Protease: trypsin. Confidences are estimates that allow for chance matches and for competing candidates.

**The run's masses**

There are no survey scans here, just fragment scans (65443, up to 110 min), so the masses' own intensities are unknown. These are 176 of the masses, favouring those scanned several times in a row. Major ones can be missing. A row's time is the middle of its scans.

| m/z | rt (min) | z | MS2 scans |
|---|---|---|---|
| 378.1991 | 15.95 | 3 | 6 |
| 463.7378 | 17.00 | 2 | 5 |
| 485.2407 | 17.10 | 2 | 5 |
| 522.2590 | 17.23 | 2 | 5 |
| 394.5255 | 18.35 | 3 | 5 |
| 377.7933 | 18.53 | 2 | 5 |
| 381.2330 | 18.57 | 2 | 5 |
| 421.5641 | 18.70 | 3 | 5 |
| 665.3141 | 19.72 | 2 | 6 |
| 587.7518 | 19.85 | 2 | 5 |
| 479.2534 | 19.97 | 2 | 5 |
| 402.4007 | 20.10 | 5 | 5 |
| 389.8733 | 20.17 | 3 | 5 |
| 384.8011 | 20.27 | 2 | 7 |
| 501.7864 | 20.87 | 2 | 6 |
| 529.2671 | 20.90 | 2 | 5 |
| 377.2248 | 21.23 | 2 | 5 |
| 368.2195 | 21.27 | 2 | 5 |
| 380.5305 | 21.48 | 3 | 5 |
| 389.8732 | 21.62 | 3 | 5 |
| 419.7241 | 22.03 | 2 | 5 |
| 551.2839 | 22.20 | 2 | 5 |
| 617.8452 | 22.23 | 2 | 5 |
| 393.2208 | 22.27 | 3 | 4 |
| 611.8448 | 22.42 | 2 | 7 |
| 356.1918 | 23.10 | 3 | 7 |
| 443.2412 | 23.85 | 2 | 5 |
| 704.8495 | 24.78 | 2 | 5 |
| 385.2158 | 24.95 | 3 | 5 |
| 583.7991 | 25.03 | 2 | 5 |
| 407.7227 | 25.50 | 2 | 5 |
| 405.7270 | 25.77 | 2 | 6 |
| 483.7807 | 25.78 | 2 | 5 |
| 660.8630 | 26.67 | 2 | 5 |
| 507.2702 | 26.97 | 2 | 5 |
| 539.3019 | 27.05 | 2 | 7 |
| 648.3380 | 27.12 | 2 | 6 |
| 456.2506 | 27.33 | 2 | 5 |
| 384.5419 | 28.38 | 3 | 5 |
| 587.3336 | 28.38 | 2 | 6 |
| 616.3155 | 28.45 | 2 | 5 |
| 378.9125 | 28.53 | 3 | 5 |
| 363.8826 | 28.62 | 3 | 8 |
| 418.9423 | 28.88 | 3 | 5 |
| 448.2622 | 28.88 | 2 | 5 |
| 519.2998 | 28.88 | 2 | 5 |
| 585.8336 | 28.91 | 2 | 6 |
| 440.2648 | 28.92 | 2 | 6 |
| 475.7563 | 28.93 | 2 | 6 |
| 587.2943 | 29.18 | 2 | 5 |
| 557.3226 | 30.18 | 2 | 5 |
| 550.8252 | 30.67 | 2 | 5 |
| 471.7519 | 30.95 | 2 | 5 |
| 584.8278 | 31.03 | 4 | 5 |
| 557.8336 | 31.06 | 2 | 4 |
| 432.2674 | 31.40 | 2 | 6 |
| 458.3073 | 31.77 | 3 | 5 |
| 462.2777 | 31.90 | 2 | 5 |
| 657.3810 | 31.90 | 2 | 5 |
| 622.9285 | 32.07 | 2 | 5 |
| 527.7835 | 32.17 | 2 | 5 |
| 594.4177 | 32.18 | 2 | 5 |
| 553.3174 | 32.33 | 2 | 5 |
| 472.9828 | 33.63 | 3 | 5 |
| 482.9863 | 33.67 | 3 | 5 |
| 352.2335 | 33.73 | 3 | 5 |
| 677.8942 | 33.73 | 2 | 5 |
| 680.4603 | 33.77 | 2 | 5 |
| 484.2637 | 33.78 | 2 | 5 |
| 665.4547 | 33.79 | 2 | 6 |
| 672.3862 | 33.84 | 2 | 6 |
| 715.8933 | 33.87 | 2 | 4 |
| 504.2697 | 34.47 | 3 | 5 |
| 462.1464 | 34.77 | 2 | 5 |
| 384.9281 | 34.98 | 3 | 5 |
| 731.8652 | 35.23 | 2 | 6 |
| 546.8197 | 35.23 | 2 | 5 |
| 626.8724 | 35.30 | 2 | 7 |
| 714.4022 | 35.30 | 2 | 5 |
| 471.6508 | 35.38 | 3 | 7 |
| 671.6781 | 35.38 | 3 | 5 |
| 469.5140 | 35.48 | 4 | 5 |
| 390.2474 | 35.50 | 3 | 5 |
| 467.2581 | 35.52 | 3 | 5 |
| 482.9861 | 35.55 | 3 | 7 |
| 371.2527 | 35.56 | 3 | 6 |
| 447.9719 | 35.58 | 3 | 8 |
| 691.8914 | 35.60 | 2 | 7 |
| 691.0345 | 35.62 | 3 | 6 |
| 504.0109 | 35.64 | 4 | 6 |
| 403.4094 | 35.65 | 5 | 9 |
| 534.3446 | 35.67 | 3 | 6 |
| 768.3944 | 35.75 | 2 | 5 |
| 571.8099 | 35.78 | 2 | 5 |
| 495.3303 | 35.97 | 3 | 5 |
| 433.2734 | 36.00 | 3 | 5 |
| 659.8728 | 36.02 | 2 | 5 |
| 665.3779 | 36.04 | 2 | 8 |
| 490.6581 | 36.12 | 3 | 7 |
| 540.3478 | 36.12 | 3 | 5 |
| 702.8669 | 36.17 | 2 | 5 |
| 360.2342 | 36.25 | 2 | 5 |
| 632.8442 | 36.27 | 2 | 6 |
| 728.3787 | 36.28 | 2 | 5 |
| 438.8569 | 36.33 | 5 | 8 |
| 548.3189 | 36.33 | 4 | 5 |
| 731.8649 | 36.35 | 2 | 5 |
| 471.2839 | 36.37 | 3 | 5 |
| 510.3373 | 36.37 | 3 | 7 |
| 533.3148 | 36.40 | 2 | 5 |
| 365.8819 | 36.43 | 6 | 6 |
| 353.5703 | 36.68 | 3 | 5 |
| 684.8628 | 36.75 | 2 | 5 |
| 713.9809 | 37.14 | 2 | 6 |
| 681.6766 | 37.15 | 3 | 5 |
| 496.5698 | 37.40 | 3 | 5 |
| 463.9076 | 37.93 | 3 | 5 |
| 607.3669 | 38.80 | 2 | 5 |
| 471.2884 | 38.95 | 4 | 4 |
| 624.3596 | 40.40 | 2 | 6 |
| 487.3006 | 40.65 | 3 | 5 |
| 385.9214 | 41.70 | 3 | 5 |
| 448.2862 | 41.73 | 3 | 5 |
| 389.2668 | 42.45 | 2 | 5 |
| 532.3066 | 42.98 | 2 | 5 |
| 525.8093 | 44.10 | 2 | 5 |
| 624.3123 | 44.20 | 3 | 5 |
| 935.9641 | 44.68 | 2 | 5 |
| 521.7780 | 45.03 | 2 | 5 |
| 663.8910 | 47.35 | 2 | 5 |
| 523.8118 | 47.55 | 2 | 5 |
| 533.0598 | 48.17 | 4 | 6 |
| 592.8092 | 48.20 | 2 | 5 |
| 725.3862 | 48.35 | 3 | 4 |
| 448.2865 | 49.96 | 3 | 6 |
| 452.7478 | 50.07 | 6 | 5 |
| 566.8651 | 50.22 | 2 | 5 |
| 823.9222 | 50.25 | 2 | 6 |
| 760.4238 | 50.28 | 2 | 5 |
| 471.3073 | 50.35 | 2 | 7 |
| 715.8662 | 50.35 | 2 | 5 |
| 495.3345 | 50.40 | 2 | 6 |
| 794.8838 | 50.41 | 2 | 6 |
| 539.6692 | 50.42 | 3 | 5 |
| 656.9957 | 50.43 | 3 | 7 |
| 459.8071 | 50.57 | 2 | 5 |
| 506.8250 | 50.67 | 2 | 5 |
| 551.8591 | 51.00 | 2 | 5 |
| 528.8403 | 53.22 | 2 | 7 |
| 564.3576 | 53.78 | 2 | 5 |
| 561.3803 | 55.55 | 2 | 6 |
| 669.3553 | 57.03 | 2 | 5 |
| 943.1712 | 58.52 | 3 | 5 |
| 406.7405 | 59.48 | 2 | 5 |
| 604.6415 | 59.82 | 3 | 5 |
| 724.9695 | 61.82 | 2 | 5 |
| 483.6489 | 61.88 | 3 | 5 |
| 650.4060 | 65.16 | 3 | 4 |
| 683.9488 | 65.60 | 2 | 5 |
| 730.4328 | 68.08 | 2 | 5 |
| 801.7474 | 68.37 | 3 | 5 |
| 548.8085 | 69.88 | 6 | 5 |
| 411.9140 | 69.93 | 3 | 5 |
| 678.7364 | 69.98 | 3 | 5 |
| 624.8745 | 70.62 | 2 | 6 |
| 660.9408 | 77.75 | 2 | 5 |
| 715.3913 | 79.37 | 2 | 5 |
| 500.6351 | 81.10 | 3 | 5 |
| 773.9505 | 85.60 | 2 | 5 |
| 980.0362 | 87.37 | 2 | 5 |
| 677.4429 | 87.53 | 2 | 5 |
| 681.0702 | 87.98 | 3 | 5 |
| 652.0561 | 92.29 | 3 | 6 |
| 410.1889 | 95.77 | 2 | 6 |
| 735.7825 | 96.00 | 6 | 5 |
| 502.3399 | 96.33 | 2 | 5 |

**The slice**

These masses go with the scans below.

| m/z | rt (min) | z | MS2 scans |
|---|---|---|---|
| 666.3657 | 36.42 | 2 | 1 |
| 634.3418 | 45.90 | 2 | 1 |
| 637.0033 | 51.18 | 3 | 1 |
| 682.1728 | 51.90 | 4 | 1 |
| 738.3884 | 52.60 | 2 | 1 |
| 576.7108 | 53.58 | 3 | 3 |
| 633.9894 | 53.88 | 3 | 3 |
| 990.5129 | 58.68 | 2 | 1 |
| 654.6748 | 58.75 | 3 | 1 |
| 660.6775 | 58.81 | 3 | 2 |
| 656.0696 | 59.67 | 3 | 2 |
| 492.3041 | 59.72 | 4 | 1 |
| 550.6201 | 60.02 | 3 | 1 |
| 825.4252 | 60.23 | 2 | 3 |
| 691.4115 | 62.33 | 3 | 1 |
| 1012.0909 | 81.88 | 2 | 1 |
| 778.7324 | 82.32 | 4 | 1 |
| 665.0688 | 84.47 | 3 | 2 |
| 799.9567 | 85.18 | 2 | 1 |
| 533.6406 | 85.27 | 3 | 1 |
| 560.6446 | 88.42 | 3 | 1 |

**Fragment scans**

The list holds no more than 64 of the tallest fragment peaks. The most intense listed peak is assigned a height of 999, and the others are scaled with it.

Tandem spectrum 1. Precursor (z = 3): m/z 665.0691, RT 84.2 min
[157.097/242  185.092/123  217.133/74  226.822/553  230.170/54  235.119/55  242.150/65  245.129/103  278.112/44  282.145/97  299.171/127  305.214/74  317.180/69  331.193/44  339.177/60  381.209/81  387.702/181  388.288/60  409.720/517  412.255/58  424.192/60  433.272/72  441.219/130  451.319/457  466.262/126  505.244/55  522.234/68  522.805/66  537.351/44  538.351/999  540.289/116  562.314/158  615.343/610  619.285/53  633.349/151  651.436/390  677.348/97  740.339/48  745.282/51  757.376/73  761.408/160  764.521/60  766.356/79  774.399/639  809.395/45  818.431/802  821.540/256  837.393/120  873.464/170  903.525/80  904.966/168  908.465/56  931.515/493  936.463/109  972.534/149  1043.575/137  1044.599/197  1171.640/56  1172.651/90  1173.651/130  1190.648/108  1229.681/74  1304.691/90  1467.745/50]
Peak identities: LQ internal 242.15 | QGL internal 299.17 | cleaved tag 305.21 | QGLL internal 412.26 | b1 433.27 | y1 451.32 | y2 538.35 | b2 562.31 | b3-H2O 615.34 | b3 633.35 | y3 651.44 | b4 761.41 | y4 764.52 | b5 818.43 | y5 821.54 | a6 903.53 | b6 931.52 | b7 1044.60 | b8 1172.65 | b8 isotope 1173.65 | b9 1229.68
Candidate: [+304.2071]-QEAQGLLQGLISK[+304.2071]
Confidence: 99%
Runners-up: nothing close

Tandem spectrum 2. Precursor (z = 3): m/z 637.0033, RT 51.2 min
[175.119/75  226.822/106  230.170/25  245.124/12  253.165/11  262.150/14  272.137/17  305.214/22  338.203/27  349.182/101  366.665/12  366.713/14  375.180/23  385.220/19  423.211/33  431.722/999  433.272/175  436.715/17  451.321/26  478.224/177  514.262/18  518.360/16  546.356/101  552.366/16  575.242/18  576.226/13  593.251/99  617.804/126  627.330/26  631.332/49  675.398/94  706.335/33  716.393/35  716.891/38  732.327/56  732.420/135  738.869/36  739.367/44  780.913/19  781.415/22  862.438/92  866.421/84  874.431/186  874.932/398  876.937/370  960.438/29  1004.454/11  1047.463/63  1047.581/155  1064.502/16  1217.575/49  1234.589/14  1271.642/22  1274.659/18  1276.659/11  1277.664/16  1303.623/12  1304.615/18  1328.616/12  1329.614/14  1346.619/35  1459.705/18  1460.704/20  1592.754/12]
Peak identities: y1 175.12 | y2-NH3 245.12 | y2 262.15 | RD internal 272.14 | cleaved tag 305.21 | y3 349.18 | y6-NH3++ 366.67 | y6++ 375.18 | DIR internal 385.22 | y7-NH3++ 423.21 | y7++ 431.72 | b1 433.27 | y4 478.22 | IRDE internal 514.26 | a2 518.36 | b2 546.36 | y5-H2O 575.24 | y5-NH3 576.23 | y5 593.25 | y11++ 617.80 | prec-NH3+++ 631.33 | b3 675.40 | b10++ 716.39 | b10++ isotope 716.89 | y6-NH3 732.33 | b4 732.42 | y13++ 738.87 | y13++ isotope 739.37 | b11++ 780.91 | b11++ isotope 781.42 | y7 862.44 | y8-NH3 960.44 | y9-NH3 1047.46 | y9 1064.50 | y11-NH3 1217.58 | y12-NH3 1346.62 | y13-NH3 1459.71 | y13-NH3 isotope 1460.70
Candidate: [+304.2071]-QIEGISDIRDESSR
Confidence: 99%
Runners-up: nothing close

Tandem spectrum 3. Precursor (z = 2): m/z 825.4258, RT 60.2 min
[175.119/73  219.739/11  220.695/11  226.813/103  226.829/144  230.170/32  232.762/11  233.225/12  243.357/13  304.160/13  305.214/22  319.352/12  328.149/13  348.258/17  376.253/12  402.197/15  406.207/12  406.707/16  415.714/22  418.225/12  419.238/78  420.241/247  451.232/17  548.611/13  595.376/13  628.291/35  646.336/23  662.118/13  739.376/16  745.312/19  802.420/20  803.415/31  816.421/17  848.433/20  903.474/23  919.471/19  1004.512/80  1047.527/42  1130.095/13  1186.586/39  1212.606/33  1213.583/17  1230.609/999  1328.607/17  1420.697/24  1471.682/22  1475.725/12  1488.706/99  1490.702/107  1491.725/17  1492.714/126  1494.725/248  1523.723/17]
Peak identities: y1 175.12 | y2 304.16 | cleaved tag 305.21 | PET internal 328.15 | TTAQ internal 402.20 | b1 420.24 | PETTAQ internal 628.29 | b3 646.34 | y6 802.42 | prec-H2O++ 816.42 | b5 848.43 | y7 903.47 | b6 919.47 | y8 1004.51 | b7 1047.53 | y10-H2O 1212.61 | y10-NH3 1213.58 | y10 1230.61 | b10 1475.73
Candidate: [+304.2071]-DPETTAQWIER
Confidence: 99%
Runners-up: nothing close

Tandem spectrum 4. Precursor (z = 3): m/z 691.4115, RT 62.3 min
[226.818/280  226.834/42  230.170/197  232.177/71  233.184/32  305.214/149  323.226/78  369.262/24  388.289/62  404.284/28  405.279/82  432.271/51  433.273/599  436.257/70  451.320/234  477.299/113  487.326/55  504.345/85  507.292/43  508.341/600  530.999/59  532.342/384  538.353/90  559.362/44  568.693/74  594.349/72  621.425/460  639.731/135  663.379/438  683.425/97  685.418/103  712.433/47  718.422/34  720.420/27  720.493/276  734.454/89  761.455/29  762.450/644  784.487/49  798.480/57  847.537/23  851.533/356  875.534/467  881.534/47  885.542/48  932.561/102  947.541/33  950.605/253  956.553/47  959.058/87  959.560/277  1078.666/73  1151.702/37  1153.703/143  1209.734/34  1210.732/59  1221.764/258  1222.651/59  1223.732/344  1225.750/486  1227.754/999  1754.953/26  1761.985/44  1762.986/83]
Peak identities: cleaved tag 305.21 | b1++ 369.26 | y1 451.32 | b3++ 477.30 | y2 538.35 | b5++ 594.35 | y3 685.42 | y4 784.49 | y5 885.54
Candidate: [+304.2071]-K[+304.2071]TDAYTVFSK[+304.2071]
Confidence: 90%
Runners-up: nothing close
Apparently also in the isolation window: [+304.2071]-QVMVIGK[+304.2071] (2+, m/z 691.94): y2 508.34 | b2 532.34 | y3 621.43 | b3 663.38 | y4 720.49 | b4 762.45 | y5 851.53 | b5 875.53 | b6 932.56 | y6 950.61

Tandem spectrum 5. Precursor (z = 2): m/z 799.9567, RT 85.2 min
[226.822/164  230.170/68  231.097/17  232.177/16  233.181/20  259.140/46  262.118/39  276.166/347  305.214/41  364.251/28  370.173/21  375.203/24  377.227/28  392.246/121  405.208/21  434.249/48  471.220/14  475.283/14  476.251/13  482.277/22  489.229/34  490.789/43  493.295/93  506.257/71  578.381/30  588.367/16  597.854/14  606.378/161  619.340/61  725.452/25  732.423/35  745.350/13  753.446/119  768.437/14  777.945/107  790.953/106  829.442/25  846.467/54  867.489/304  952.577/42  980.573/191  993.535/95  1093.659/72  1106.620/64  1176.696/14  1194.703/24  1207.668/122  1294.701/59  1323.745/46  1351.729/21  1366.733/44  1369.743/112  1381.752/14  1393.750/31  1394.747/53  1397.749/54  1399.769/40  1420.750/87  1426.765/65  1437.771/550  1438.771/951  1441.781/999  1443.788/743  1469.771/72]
Peak identities: y2-NH3 259.14 | y2 276.17 | cleaved tag 305.21 | a1 364.25 | LFN internal 375.20 | b1 392.25 | y3 405.21 | b2-H2O 475.28 | TLFN internal 476.25 | y4-NH3 489.23 | b2 493.30 | y4 506.26 | a3 578.38 | b3-H2O 588.37 | b3 606.38 | y5 619.34 | a4 725.45 | y6 732.42 | b4 753.45 | prec-H2O++ 790.95 | y7-NH3 829.44 | y7 846.47 | b5 867.49 | a6 952.58 | b6 980.57 | y8 993.54 | b7 1093.66 | y9 1106.62 | b8-H2O 1176.70 | b8 1194.70 | y10 1207.67 | b9 1323.75
Candidate: [+304.2071]-STLFNIITETR
Confidence: 99%
Runners-up: nothing close

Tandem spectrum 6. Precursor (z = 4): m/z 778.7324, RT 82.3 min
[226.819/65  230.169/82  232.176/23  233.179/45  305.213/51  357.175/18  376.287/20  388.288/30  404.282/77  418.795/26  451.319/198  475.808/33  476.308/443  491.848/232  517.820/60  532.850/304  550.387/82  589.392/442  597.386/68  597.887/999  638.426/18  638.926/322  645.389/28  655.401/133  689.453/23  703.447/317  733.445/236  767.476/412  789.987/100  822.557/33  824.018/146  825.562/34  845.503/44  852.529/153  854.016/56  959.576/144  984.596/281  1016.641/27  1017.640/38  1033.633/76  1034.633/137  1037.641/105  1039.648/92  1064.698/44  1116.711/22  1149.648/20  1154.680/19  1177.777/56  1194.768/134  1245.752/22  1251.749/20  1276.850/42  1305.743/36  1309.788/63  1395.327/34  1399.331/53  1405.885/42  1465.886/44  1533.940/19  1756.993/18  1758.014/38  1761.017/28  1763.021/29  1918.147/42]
Peak identities: cleaved tag 305.21 | VEQ internal 357.18 | a1 376.29 | b1 404.28 | b2++ 418.80 | y1 451.32 | b3++ 476.31 | y3++ 491.85 | b4++ 532.85 | y2 550.39 | b5++ 589.39 | y5++ 597.89 | b6++ 638.93 | PDK[+304.2071] internal 645.39 | y6++ 655.40 | b7++ 703.45 | y8++ 733.45 | b8++ 767.48 | y9++ 789.99 | b9++ 824.02 | y10-NH3++ 845.50 | b10++ 852.53 | y10++ 854.02 | b12++ 959.58 | b4 1064.70 | b5 1177.78 | y5 1194.77 | b6 1276.85 | y6 1309.79 | b7 1405.89 | y8 1465.89 | b8 1533.94 | b12 1918.15
Candidate: [+304.2071]-VK[+304.2071]DIIVEQLGVDPDK[+304.2071]VK[+304.2071]
Confidence: 99%
Runners-up: nothing close

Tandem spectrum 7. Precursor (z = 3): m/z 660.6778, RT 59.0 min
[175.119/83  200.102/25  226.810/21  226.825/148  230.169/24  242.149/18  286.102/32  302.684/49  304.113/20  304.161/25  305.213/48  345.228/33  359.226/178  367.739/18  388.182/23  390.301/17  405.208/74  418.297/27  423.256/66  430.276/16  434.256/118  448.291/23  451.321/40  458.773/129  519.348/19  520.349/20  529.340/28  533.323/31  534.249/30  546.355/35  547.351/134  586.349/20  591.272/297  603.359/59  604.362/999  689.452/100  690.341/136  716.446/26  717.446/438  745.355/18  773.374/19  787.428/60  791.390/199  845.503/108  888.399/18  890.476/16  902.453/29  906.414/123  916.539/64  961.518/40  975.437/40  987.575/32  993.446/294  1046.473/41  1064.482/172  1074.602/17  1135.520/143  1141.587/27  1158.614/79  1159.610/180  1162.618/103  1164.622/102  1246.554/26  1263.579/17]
Peak identities: y1 175.12 | QA internal 200.10 | IQ internal 242.15 | SDT-H2O internal 286.10 | SDT internal 304.11 | y2 304.16 | cleaved tag 305.21 | y3-NH3 388.18 | y3 405.21 | b1 434.26 | a2 519.35 | y4 534.25 | b3-H2O 586.35 | y5 591.27 | b3 604.36 | a4 689.45 | y6 690.34 | b4 717.45 | y7-H2O 773.37 | y7 791.39 | b5 845.50 | y8-H2O 888.40 | y8 906.41 | b6 916.54 | y9-H2O 975.44 | b7 987.58 | y9 993.45 | y10-H2O 1046.47 | y10 1064.48 | b8 1074.60 | y11 1135.52 | y12-NH3 1246.55 | y12 1263.58
Candidate: [+304.2071]-ELGIQAASDTVGETER
Confidence: 99%
Runners-up: nothing close

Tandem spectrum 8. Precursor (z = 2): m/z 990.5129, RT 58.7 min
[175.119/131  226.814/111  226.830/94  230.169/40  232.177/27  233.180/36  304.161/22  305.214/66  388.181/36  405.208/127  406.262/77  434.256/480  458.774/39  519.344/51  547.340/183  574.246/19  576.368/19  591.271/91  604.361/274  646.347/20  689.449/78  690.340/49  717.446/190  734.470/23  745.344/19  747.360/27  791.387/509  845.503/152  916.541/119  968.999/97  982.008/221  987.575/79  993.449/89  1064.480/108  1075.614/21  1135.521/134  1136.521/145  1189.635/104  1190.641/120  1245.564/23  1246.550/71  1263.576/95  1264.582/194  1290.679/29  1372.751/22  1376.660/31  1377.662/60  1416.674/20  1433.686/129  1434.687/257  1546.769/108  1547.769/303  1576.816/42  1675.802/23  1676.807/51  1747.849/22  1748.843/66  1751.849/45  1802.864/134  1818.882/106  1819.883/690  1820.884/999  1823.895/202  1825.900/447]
Same neutral mass as scan 7, at another charge and at about the same time. Shared peaks include that scan's y3, y5, y6, y7, y9, y10, y11 and y12.
Peak identities: y1 175.12 | y2 304.16 | cleaved tag 305.21 | y3-NH3 388.18 | y3 405.21 | a1 406.26 | b1 434.26 | a2 519.34 | b2 547.34 | y5-NH3 574.25 | a3 576.37 | y5 591.27 | b3 604.36 | a4 689.45 | y6 690.34 | b4 717.45 | y7 791.39 | b5 845.50 | b6 916.54 | b7 987.58 | y9 993.45 | y10 1064.48 | y11 1135.52 | y11 isotope 1136.52 | b9 1189.64 | b9 isotope 1190.64 | y12-H2O 1245.56 | y12-NH3 1246.55 | y12 1263.58 | b10 1290.68 | y13 1376.66 | y14 1433.69 | y15 1546.77
Candidate: [+304.2071]-ELGIQAASDTVGETER
Confidence: 99%
Runners-up: nothing close

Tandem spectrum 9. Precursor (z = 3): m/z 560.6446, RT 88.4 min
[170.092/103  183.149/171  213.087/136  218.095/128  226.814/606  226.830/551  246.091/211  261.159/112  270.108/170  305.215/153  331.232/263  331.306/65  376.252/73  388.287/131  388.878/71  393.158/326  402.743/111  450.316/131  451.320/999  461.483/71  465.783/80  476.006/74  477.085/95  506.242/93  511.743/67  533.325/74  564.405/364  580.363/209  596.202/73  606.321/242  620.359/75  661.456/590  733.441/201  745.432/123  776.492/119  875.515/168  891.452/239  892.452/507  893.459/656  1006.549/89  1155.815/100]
Peak identities: a2 218.10 | b2 246.09 | GPD internal 270.11 | cleaved tag 305.22 | y3++ 331.23 | b3 393.16 | y1 451.32 | y6++ 465.78 | b4 506.24 | y2 564.41 | y3 661.46
Candidate: NMFLMLGPDPLK[+304.2071]
Confidence: 99%
Runners-up: nothing close

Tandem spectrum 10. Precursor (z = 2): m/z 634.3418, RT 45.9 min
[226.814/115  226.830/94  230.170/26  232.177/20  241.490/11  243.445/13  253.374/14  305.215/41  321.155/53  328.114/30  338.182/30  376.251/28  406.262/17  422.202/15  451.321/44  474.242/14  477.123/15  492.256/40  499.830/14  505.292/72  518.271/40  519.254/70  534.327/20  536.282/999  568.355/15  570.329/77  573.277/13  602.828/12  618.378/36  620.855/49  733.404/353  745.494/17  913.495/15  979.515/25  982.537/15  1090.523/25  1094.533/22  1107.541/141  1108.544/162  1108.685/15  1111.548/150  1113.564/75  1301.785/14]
Peak identities: none made
Candidate: unassigned

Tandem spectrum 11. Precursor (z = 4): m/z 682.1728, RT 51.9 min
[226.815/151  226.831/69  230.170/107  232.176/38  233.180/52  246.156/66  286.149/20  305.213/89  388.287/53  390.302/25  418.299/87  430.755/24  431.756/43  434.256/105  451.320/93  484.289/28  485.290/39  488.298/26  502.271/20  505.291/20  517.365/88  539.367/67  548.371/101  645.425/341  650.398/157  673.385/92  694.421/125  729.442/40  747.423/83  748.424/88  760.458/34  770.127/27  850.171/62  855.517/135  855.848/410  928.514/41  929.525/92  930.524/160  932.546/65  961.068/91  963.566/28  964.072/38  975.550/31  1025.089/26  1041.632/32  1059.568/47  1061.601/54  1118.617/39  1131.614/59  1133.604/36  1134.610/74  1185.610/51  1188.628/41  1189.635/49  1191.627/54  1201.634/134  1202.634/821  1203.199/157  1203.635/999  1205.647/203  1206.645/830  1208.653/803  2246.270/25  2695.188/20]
Peak identities: cleaved tag 305.21 | a1 390.30 | b1 418.30 | y1 451.32 | b2 517.37 | y4++ 539.37 | y2 548.37 | y3 645.43 | b10+++ 694.42 | b8++ 760.46 | y12+++ 770.13
Candidate: [+304.2071]-LVVNNEK[+304.2071]NEK[+304.2071]PPK[+304.2071]
Confidence: 90%
Runners-up: nothing close

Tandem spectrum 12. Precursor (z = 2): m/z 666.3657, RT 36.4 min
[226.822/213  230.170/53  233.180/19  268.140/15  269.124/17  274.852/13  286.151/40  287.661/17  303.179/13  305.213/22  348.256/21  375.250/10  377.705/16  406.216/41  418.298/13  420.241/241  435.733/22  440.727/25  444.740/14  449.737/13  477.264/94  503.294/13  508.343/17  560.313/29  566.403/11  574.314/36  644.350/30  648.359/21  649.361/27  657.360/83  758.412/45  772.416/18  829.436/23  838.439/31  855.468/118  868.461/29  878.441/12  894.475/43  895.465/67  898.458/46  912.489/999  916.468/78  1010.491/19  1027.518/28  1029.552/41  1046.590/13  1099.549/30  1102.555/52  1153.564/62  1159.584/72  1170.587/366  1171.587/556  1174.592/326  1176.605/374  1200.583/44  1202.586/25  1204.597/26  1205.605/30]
Peak identities: y2-NH3 286.15 | y2 303.18 | cleaved tag 305.21 | b1 420.24 | b2 477.26 | y4 503.29 | y5 560.31 | b3 574.31 | prec-H2O++ 657.36 | y7 758.41 | b5 772.42 | b6 829.44 | y8-NH3 838.44 | y8 855.47 | y9-H2O 894.48 | y9-NH3 895.47 | b7-H2O 898.46 | y9 912.49 | b7 916.47 | b8 1029.55
Candidate: [+304.2071]-DGPPTGSIQR
Confidence: 99%
Runners-up: nothing close

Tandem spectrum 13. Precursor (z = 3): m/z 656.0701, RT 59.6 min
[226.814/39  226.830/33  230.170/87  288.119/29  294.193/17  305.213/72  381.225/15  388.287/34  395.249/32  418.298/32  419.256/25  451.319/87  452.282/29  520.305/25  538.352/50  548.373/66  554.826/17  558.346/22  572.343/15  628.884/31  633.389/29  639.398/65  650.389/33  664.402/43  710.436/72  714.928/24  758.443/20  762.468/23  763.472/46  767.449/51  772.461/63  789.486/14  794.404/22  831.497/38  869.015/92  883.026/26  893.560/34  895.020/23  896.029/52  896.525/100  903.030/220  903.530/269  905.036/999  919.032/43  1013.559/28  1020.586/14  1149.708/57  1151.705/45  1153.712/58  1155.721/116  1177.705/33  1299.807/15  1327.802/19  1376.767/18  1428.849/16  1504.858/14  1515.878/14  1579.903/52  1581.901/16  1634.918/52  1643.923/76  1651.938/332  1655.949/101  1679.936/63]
Peak identities: cleaved tag 305.21 | b4++ 395.25 | b1 419.26 | y1 451.32 | b2 520.31 | y2 538.35 | b8++ 572.34 | b9++ 628.88 | b3 633.39 | y3 639.40 | prec-NH3+++ 650.39 | b10++ 664.40 | y4 710.44 | b11++ 714.93 | b12++ 758.44 | b4-NH3 772.46 | b4 789.49 | b7-NH3 1013.56 | y9 1177.71 | a10 1299.81 | b10 1327.80 | b11 1428.85 | b12 1515.88
Candidate: [+304.2071]-NTIRPGSLLATSK[+304.2071]
Confidence: 99%
Runners-up: nothing close

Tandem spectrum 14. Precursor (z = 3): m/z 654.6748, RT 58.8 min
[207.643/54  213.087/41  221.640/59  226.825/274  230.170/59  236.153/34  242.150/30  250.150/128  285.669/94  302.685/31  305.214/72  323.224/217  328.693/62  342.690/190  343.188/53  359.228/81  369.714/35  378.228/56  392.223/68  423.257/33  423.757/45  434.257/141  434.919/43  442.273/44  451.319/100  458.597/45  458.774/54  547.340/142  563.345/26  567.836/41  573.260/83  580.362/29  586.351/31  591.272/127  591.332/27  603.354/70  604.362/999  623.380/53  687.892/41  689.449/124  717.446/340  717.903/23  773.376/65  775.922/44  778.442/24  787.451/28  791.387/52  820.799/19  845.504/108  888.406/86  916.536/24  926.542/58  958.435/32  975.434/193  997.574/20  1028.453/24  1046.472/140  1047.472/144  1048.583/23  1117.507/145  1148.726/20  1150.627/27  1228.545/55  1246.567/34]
Against scan 8, this peptide measures about 18.01 Da lighter. The peaks in common include scan 8's b1, b2, b3, b4, b5, b6, y5 and y7. Shifted by that mass: scan 8's y9 to 975.43, y10 to 1046.47, y11 to 1117.51.
Peak identities: IQ internal 242.15 | cleaved tag 305.21 | b1 434.26 | b2 547.34 | y5-H2O 573.26 | b3-H2O 586.35 | y5 591.27 | b3 604.36 | a4 689.45 | b4 717.45 | y7-H2O 773.38 | y7 791.39 | b5 845.50 | y8 888.41 | b6 916.54 | y9 975.43 | y10-H2O 1028.45 | y10 1046.47 | y10 isotope 1047.47 | y11 1117.51 | y12-NH3 1228.55
Candidate: [+304.2071]-ELGIQAASD[-18.0106]TVGETER
Confidence: 60%
Runners-up: [+304.2071]-ELGIQAAS[-18.0106]DTVGETER (prob. 10%); [+304.2071]-ELGIQAASDT[-18.0106]VGETER (prob. 10%); other (prob. 20%)

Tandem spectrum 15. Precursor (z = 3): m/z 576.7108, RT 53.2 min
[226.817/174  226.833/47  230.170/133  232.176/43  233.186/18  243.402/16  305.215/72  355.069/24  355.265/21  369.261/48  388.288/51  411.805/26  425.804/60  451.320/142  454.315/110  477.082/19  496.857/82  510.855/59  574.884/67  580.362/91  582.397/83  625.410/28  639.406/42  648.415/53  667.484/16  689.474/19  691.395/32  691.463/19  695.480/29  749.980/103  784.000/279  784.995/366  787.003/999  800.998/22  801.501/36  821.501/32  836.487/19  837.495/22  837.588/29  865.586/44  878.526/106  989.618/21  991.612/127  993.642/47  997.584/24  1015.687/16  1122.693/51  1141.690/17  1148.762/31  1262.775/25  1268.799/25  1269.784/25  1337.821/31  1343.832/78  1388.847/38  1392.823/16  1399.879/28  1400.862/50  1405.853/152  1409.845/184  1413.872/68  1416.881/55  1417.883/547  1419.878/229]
Peak identities: cleaved tag 305.22 | b1++ 369.26 | b2++ 425.80 | y1 451.32 | b3++ 454.32 | b4++ 510.86 | b5++ 574.88 | y2 580.36 | b6++ 639.41 | y3-NH3 691.40 | y4 821.50 | y5 878.53 | y6 991.61 | b5 1148.76
Candidate: [+304.2071]-K[+304.2071]LGLQEK[+304.2071]
Confidence: 99%
Runners-up: nothing close

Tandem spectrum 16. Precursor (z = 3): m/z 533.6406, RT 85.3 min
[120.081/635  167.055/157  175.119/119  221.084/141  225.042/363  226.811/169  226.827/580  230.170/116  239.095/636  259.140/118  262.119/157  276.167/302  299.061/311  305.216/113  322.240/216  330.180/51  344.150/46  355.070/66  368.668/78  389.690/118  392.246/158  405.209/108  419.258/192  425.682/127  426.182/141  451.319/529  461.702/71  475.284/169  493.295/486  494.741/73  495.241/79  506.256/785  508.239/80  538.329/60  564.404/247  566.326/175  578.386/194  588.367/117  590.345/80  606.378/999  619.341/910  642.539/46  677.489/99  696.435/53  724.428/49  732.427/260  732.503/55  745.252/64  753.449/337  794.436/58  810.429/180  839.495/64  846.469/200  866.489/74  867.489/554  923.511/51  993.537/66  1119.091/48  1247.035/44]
Same neutral mass as scan 5, in a different charge state and at about the same time. The peaks in common include scan 5's b5, y2, y3, y4, y5, y6, y7 and y8.
Peak identities: immonium F 120.08 | y1 175.12 | y2-NH3 259.14 | FN internal 262.12 | y2 276.17 | cleaved tag 305.22 | b1 392.25 | y3 405.21 | b2-H2O 475.28 | b2 493.30 | y4 506.26 | a3 578.39 | b3-H2O 588.37 | b3 606.38 | y5 619.34 | y6 732.43 | b4 753.45 | a5 839.50 | y7 846.47 | b5 867.49 | y8 993.54
Candidate: [+304.2071]-STLFNIITETR
Confidence: 99%
Runners-up: nothing close
Apparently also in the isolation window: [+304.2071]-DLGYGLLLK[+304.2071] (3+, m/z 534.00): y1 451.32 | y2 564.40 | b3 590.35 | y3 677.49 | b5 810.43 | b6 923.51

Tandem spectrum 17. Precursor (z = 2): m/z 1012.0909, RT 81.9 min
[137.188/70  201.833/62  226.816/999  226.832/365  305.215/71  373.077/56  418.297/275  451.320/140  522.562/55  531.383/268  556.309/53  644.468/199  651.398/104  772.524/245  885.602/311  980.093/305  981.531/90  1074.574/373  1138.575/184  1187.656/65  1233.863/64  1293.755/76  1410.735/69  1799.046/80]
Peak identities: cleaved tag 305.22 | b1 418.30 | y1 451.32 | b2 531.38 | b3 644.47 | y3 651.40 | b4 772.52 | b5 885.60 | prec-CH4SO++ 980.09 | y8-CH4SO 1074.57 | y8 1138.58 | y9-CH4SO 1187.66
Candidate: [+304.2071]-ILIQLPGM[+15.9949]ADAEK[+304.2071]
Confidence: 99%
Runners-up: nothing close

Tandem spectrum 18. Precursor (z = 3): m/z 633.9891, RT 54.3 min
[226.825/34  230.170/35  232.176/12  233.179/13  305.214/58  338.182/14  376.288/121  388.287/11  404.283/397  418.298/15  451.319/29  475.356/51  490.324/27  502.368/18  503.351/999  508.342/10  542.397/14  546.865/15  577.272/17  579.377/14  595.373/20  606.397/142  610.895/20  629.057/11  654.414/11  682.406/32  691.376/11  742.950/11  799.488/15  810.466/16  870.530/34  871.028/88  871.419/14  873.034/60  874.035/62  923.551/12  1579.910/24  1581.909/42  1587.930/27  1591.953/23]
Peak identities: none made
Candidate: not identified

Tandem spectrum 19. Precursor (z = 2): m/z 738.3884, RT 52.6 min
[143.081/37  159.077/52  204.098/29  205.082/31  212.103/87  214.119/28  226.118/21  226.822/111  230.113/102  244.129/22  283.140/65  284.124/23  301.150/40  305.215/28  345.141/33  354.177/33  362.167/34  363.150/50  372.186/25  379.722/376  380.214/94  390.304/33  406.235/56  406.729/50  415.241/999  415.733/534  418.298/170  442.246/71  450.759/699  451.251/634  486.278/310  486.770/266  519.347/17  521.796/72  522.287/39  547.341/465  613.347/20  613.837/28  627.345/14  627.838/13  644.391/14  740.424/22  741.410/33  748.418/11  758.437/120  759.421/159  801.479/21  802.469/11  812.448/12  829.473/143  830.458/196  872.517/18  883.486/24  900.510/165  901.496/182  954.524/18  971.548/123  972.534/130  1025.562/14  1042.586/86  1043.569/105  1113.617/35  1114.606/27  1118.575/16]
Peak identities: y2 205.08 | ATG-H2O internal 212.10 | AAA internal 214.12 | AAT-H2O internal 226.12 | ATG internal 230.11 | AAT internal 244.13 | PNA internal 283.14 | AATG internal 301.15 | cleaved tag 305.22 | y4-H2O 345.14 | PNAA internal 354.18 | y4 363.15 | a1 390.30 | b1 418.30 | a2 519.35 | b2 547.34 | b3 644.39 | b4-H2O 740.42 | b4-NH3 741.41 | b4 758.44 | a5 801.48 | b5-NH3 812.45 | b5 829.47 | a6 872.52 | b6-NH3 883.49 | b6 900.51 | b7-NH3 954.52 | b7 971.55 | b8-NH3 1025.56 | b8 1042.59 | b9 1113.62
Candidate: [+304.2071]-IEPNAAAAATGAN[+0.9840]
Confidence: 90%
Runners-up: [+304.2071]-IEPN[+0.9840]AAAAATGAN (prob. 5%)

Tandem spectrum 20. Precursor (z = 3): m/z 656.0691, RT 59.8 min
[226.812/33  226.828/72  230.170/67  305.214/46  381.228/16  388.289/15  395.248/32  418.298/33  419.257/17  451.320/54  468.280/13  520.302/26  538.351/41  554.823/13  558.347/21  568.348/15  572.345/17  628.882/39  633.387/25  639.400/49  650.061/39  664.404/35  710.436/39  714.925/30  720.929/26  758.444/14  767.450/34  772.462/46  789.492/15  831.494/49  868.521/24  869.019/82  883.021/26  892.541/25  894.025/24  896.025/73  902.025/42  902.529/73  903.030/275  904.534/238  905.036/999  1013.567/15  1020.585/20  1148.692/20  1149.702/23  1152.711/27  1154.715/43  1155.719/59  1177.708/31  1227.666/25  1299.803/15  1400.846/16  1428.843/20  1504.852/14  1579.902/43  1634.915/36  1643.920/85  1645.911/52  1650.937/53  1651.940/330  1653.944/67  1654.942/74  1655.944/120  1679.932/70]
Same precursor as scan 13 and at about the same time. Shared peaks include that scan's b11, b11++, b12++, y1, y2, y3, y4 and y9.
Peak identities: cleaved tag 305.21 | b4++ 395.25 | b1 419.26 | y1 451.32 | b2 520.30 | y2 538.35 | b8++ 572.35 | b9++ 628.88 | b3 633.39 | y3 639.40 | prec-H2O+++ 650.06 | b10++ 664.40 | y4 710.44 | b11++ 714.93 | b12++ 758.44 | b4-NH3 772.46 | b4 789.49 | b7-NH3 1013.57 | y9 1177.71 | a11 1400.85 | b11 1428.84
Candidate: [+304.2071]-NTIRPGSLLATSK[+304.2071]
Confidence: 90%
Runners-up: nothing close

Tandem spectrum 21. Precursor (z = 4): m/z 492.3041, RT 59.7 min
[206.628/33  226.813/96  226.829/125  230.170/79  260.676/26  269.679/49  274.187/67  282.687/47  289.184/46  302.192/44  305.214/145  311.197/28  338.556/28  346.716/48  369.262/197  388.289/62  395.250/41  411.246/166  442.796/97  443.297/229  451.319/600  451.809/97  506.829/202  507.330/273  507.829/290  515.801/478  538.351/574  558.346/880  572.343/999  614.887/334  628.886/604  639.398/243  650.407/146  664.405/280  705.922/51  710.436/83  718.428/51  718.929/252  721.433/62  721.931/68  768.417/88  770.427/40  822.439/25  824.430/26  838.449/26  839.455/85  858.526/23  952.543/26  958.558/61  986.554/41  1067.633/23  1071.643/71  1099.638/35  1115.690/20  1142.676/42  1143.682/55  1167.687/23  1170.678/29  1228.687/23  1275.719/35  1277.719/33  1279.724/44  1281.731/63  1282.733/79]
Same neutral mass as scan 13, at another charge and at about the same time. Recurring here: that scan's b4++, b8++, b9++, b10++, y1, y2, y3 and y4.
Peak identities: y2-H2O++ 260.68 | y2++ 269.68 | cleaved tag 305.21 | y3-H2O++ 311.20 | y4-H2O++ 346.72 | b4++ 395.25 | y1 451.32 | b7++ 515.80 | y2 538.35 | b8++ 572.34 | b9++ 628.89 | y3 639.40 | b10++ 664.41 | b11-H2O++ 705.92 | y4 710.44 | a8 1115.69 | b8 1143.68
Candidate: [+304.2071]-NTIRPGSLLATSK[+304.2071]
Confidence: 99%
Runners-up: nothing close

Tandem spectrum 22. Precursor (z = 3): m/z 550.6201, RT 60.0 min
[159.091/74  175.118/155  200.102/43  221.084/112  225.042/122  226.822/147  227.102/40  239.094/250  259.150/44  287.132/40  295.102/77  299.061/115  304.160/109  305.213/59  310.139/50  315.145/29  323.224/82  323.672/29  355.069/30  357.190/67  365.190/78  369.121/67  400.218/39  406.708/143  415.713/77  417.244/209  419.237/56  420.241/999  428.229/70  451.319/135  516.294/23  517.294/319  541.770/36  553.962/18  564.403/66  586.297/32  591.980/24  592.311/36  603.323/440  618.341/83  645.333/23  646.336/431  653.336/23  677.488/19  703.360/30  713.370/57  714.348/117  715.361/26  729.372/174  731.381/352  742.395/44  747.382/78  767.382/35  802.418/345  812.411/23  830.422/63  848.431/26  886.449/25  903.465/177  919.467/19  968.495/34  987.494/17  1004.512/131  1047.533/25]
Same neutral mass as scan 3, in a different charge state and at about the same time. The peaks in common include scan 3's b5, b6, b7, y1, y2, y6, y7 and y8.
Peak identities: immonium W 159.09 | y1 175.12 | AQ internal 200.10 | PE internal 227.10 | y2-NH3 287.13 | y2 304.16 | cleaved tag 305.21 | QW internal 315.15 | y5-H2O++ 357.19 | y3-NH3 400.22 | y3 417.24 | b1 420.24 | QWI internal 428.23 | b2 517.29 | y4-NH3 586.30 | y4 603.32 | a3 618.34 | b3 646.34 | y5-H2O 713.37 | y5-NH3 714.35 | b4-H2O 729.37 | y5 731.38 | b4 747.38 | y6 802.42 | b5-H2O 830.42 | b5 848.43 | y7 903.47 | b6 919.47 | y8-NH3 987.49 | y8 1004.51 | b7 1047.53
Candidate: [+304.2071]-DPETTAQWIER
Confidence: 99%
Runners-up: nothing close

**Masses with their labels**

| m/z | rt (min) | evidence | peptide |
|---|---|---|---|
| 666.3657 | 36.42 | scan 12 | [+304.2071]-DGPPTGSIQR |
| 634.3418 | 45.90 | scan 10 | unassigned |
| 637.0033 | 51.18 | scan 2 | [+304.2071]-QIEGISDIRDESSR |
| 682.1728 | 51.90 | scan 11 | [+304.2071]-LVVNNEK[+304.2071]NEK[+304.2071]PPK[+304.2071] |
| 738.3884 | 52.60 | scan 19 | [+304.2071]-IEPNAAAAATGAN[+0.9840] (site uncertain) |
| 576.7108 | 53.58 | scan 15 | [+304.2071]-K[+304.2071]LGLQEK[+304.2071] |
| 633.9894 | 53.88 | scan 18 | unassigned |
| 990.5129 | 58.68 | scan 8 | [+304.2071]-ELGIQAASDTVGETER |
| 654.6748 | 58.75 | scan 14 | [+304.2071]-ELGIQAASD[-18.0106]TVGETER (site uncertain) |
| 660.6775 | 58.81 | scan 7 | [+304.2071]-ELGIQAASDTVGETER |
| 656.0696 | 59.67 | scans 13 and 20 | [+304.2071]-NTIRPGSLLATSK[+304.2071] |
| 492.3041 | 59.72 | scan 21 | [+304.2071]-NTIRPGSLLATSK[+304.2071] |
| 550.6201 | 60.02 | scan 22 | [+304.2071]-DPETTAQWIER |
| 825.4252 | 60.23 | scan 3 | [+304.2071]-DPETTAQWIER |
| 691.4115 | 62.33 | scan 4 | [+304.2071]-K[+304.2071]TDAYTVFSK[+304.2071] |
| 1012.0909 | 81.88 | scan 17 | [+304.2071]-ILIQLPGM[+15.9949]ADAEK[+304.2071] |
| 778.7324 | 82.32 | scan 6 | [+304.2071]-VK[+304.2071]DIIVEQLGVDPDK[+304.2071]VK[+304.2071] |
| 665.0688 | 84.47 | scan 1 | [+304.2071]-QEAQGLLQGLISK[+304.2071] |
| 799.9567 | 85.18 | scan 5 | [+304.2071]-STLFNIITETR |
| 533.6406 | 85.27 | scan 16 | [+304.2071]-STLFNIITETR |
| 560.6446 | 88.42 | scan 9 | NMFLMLGPDPLK[+304.2071] |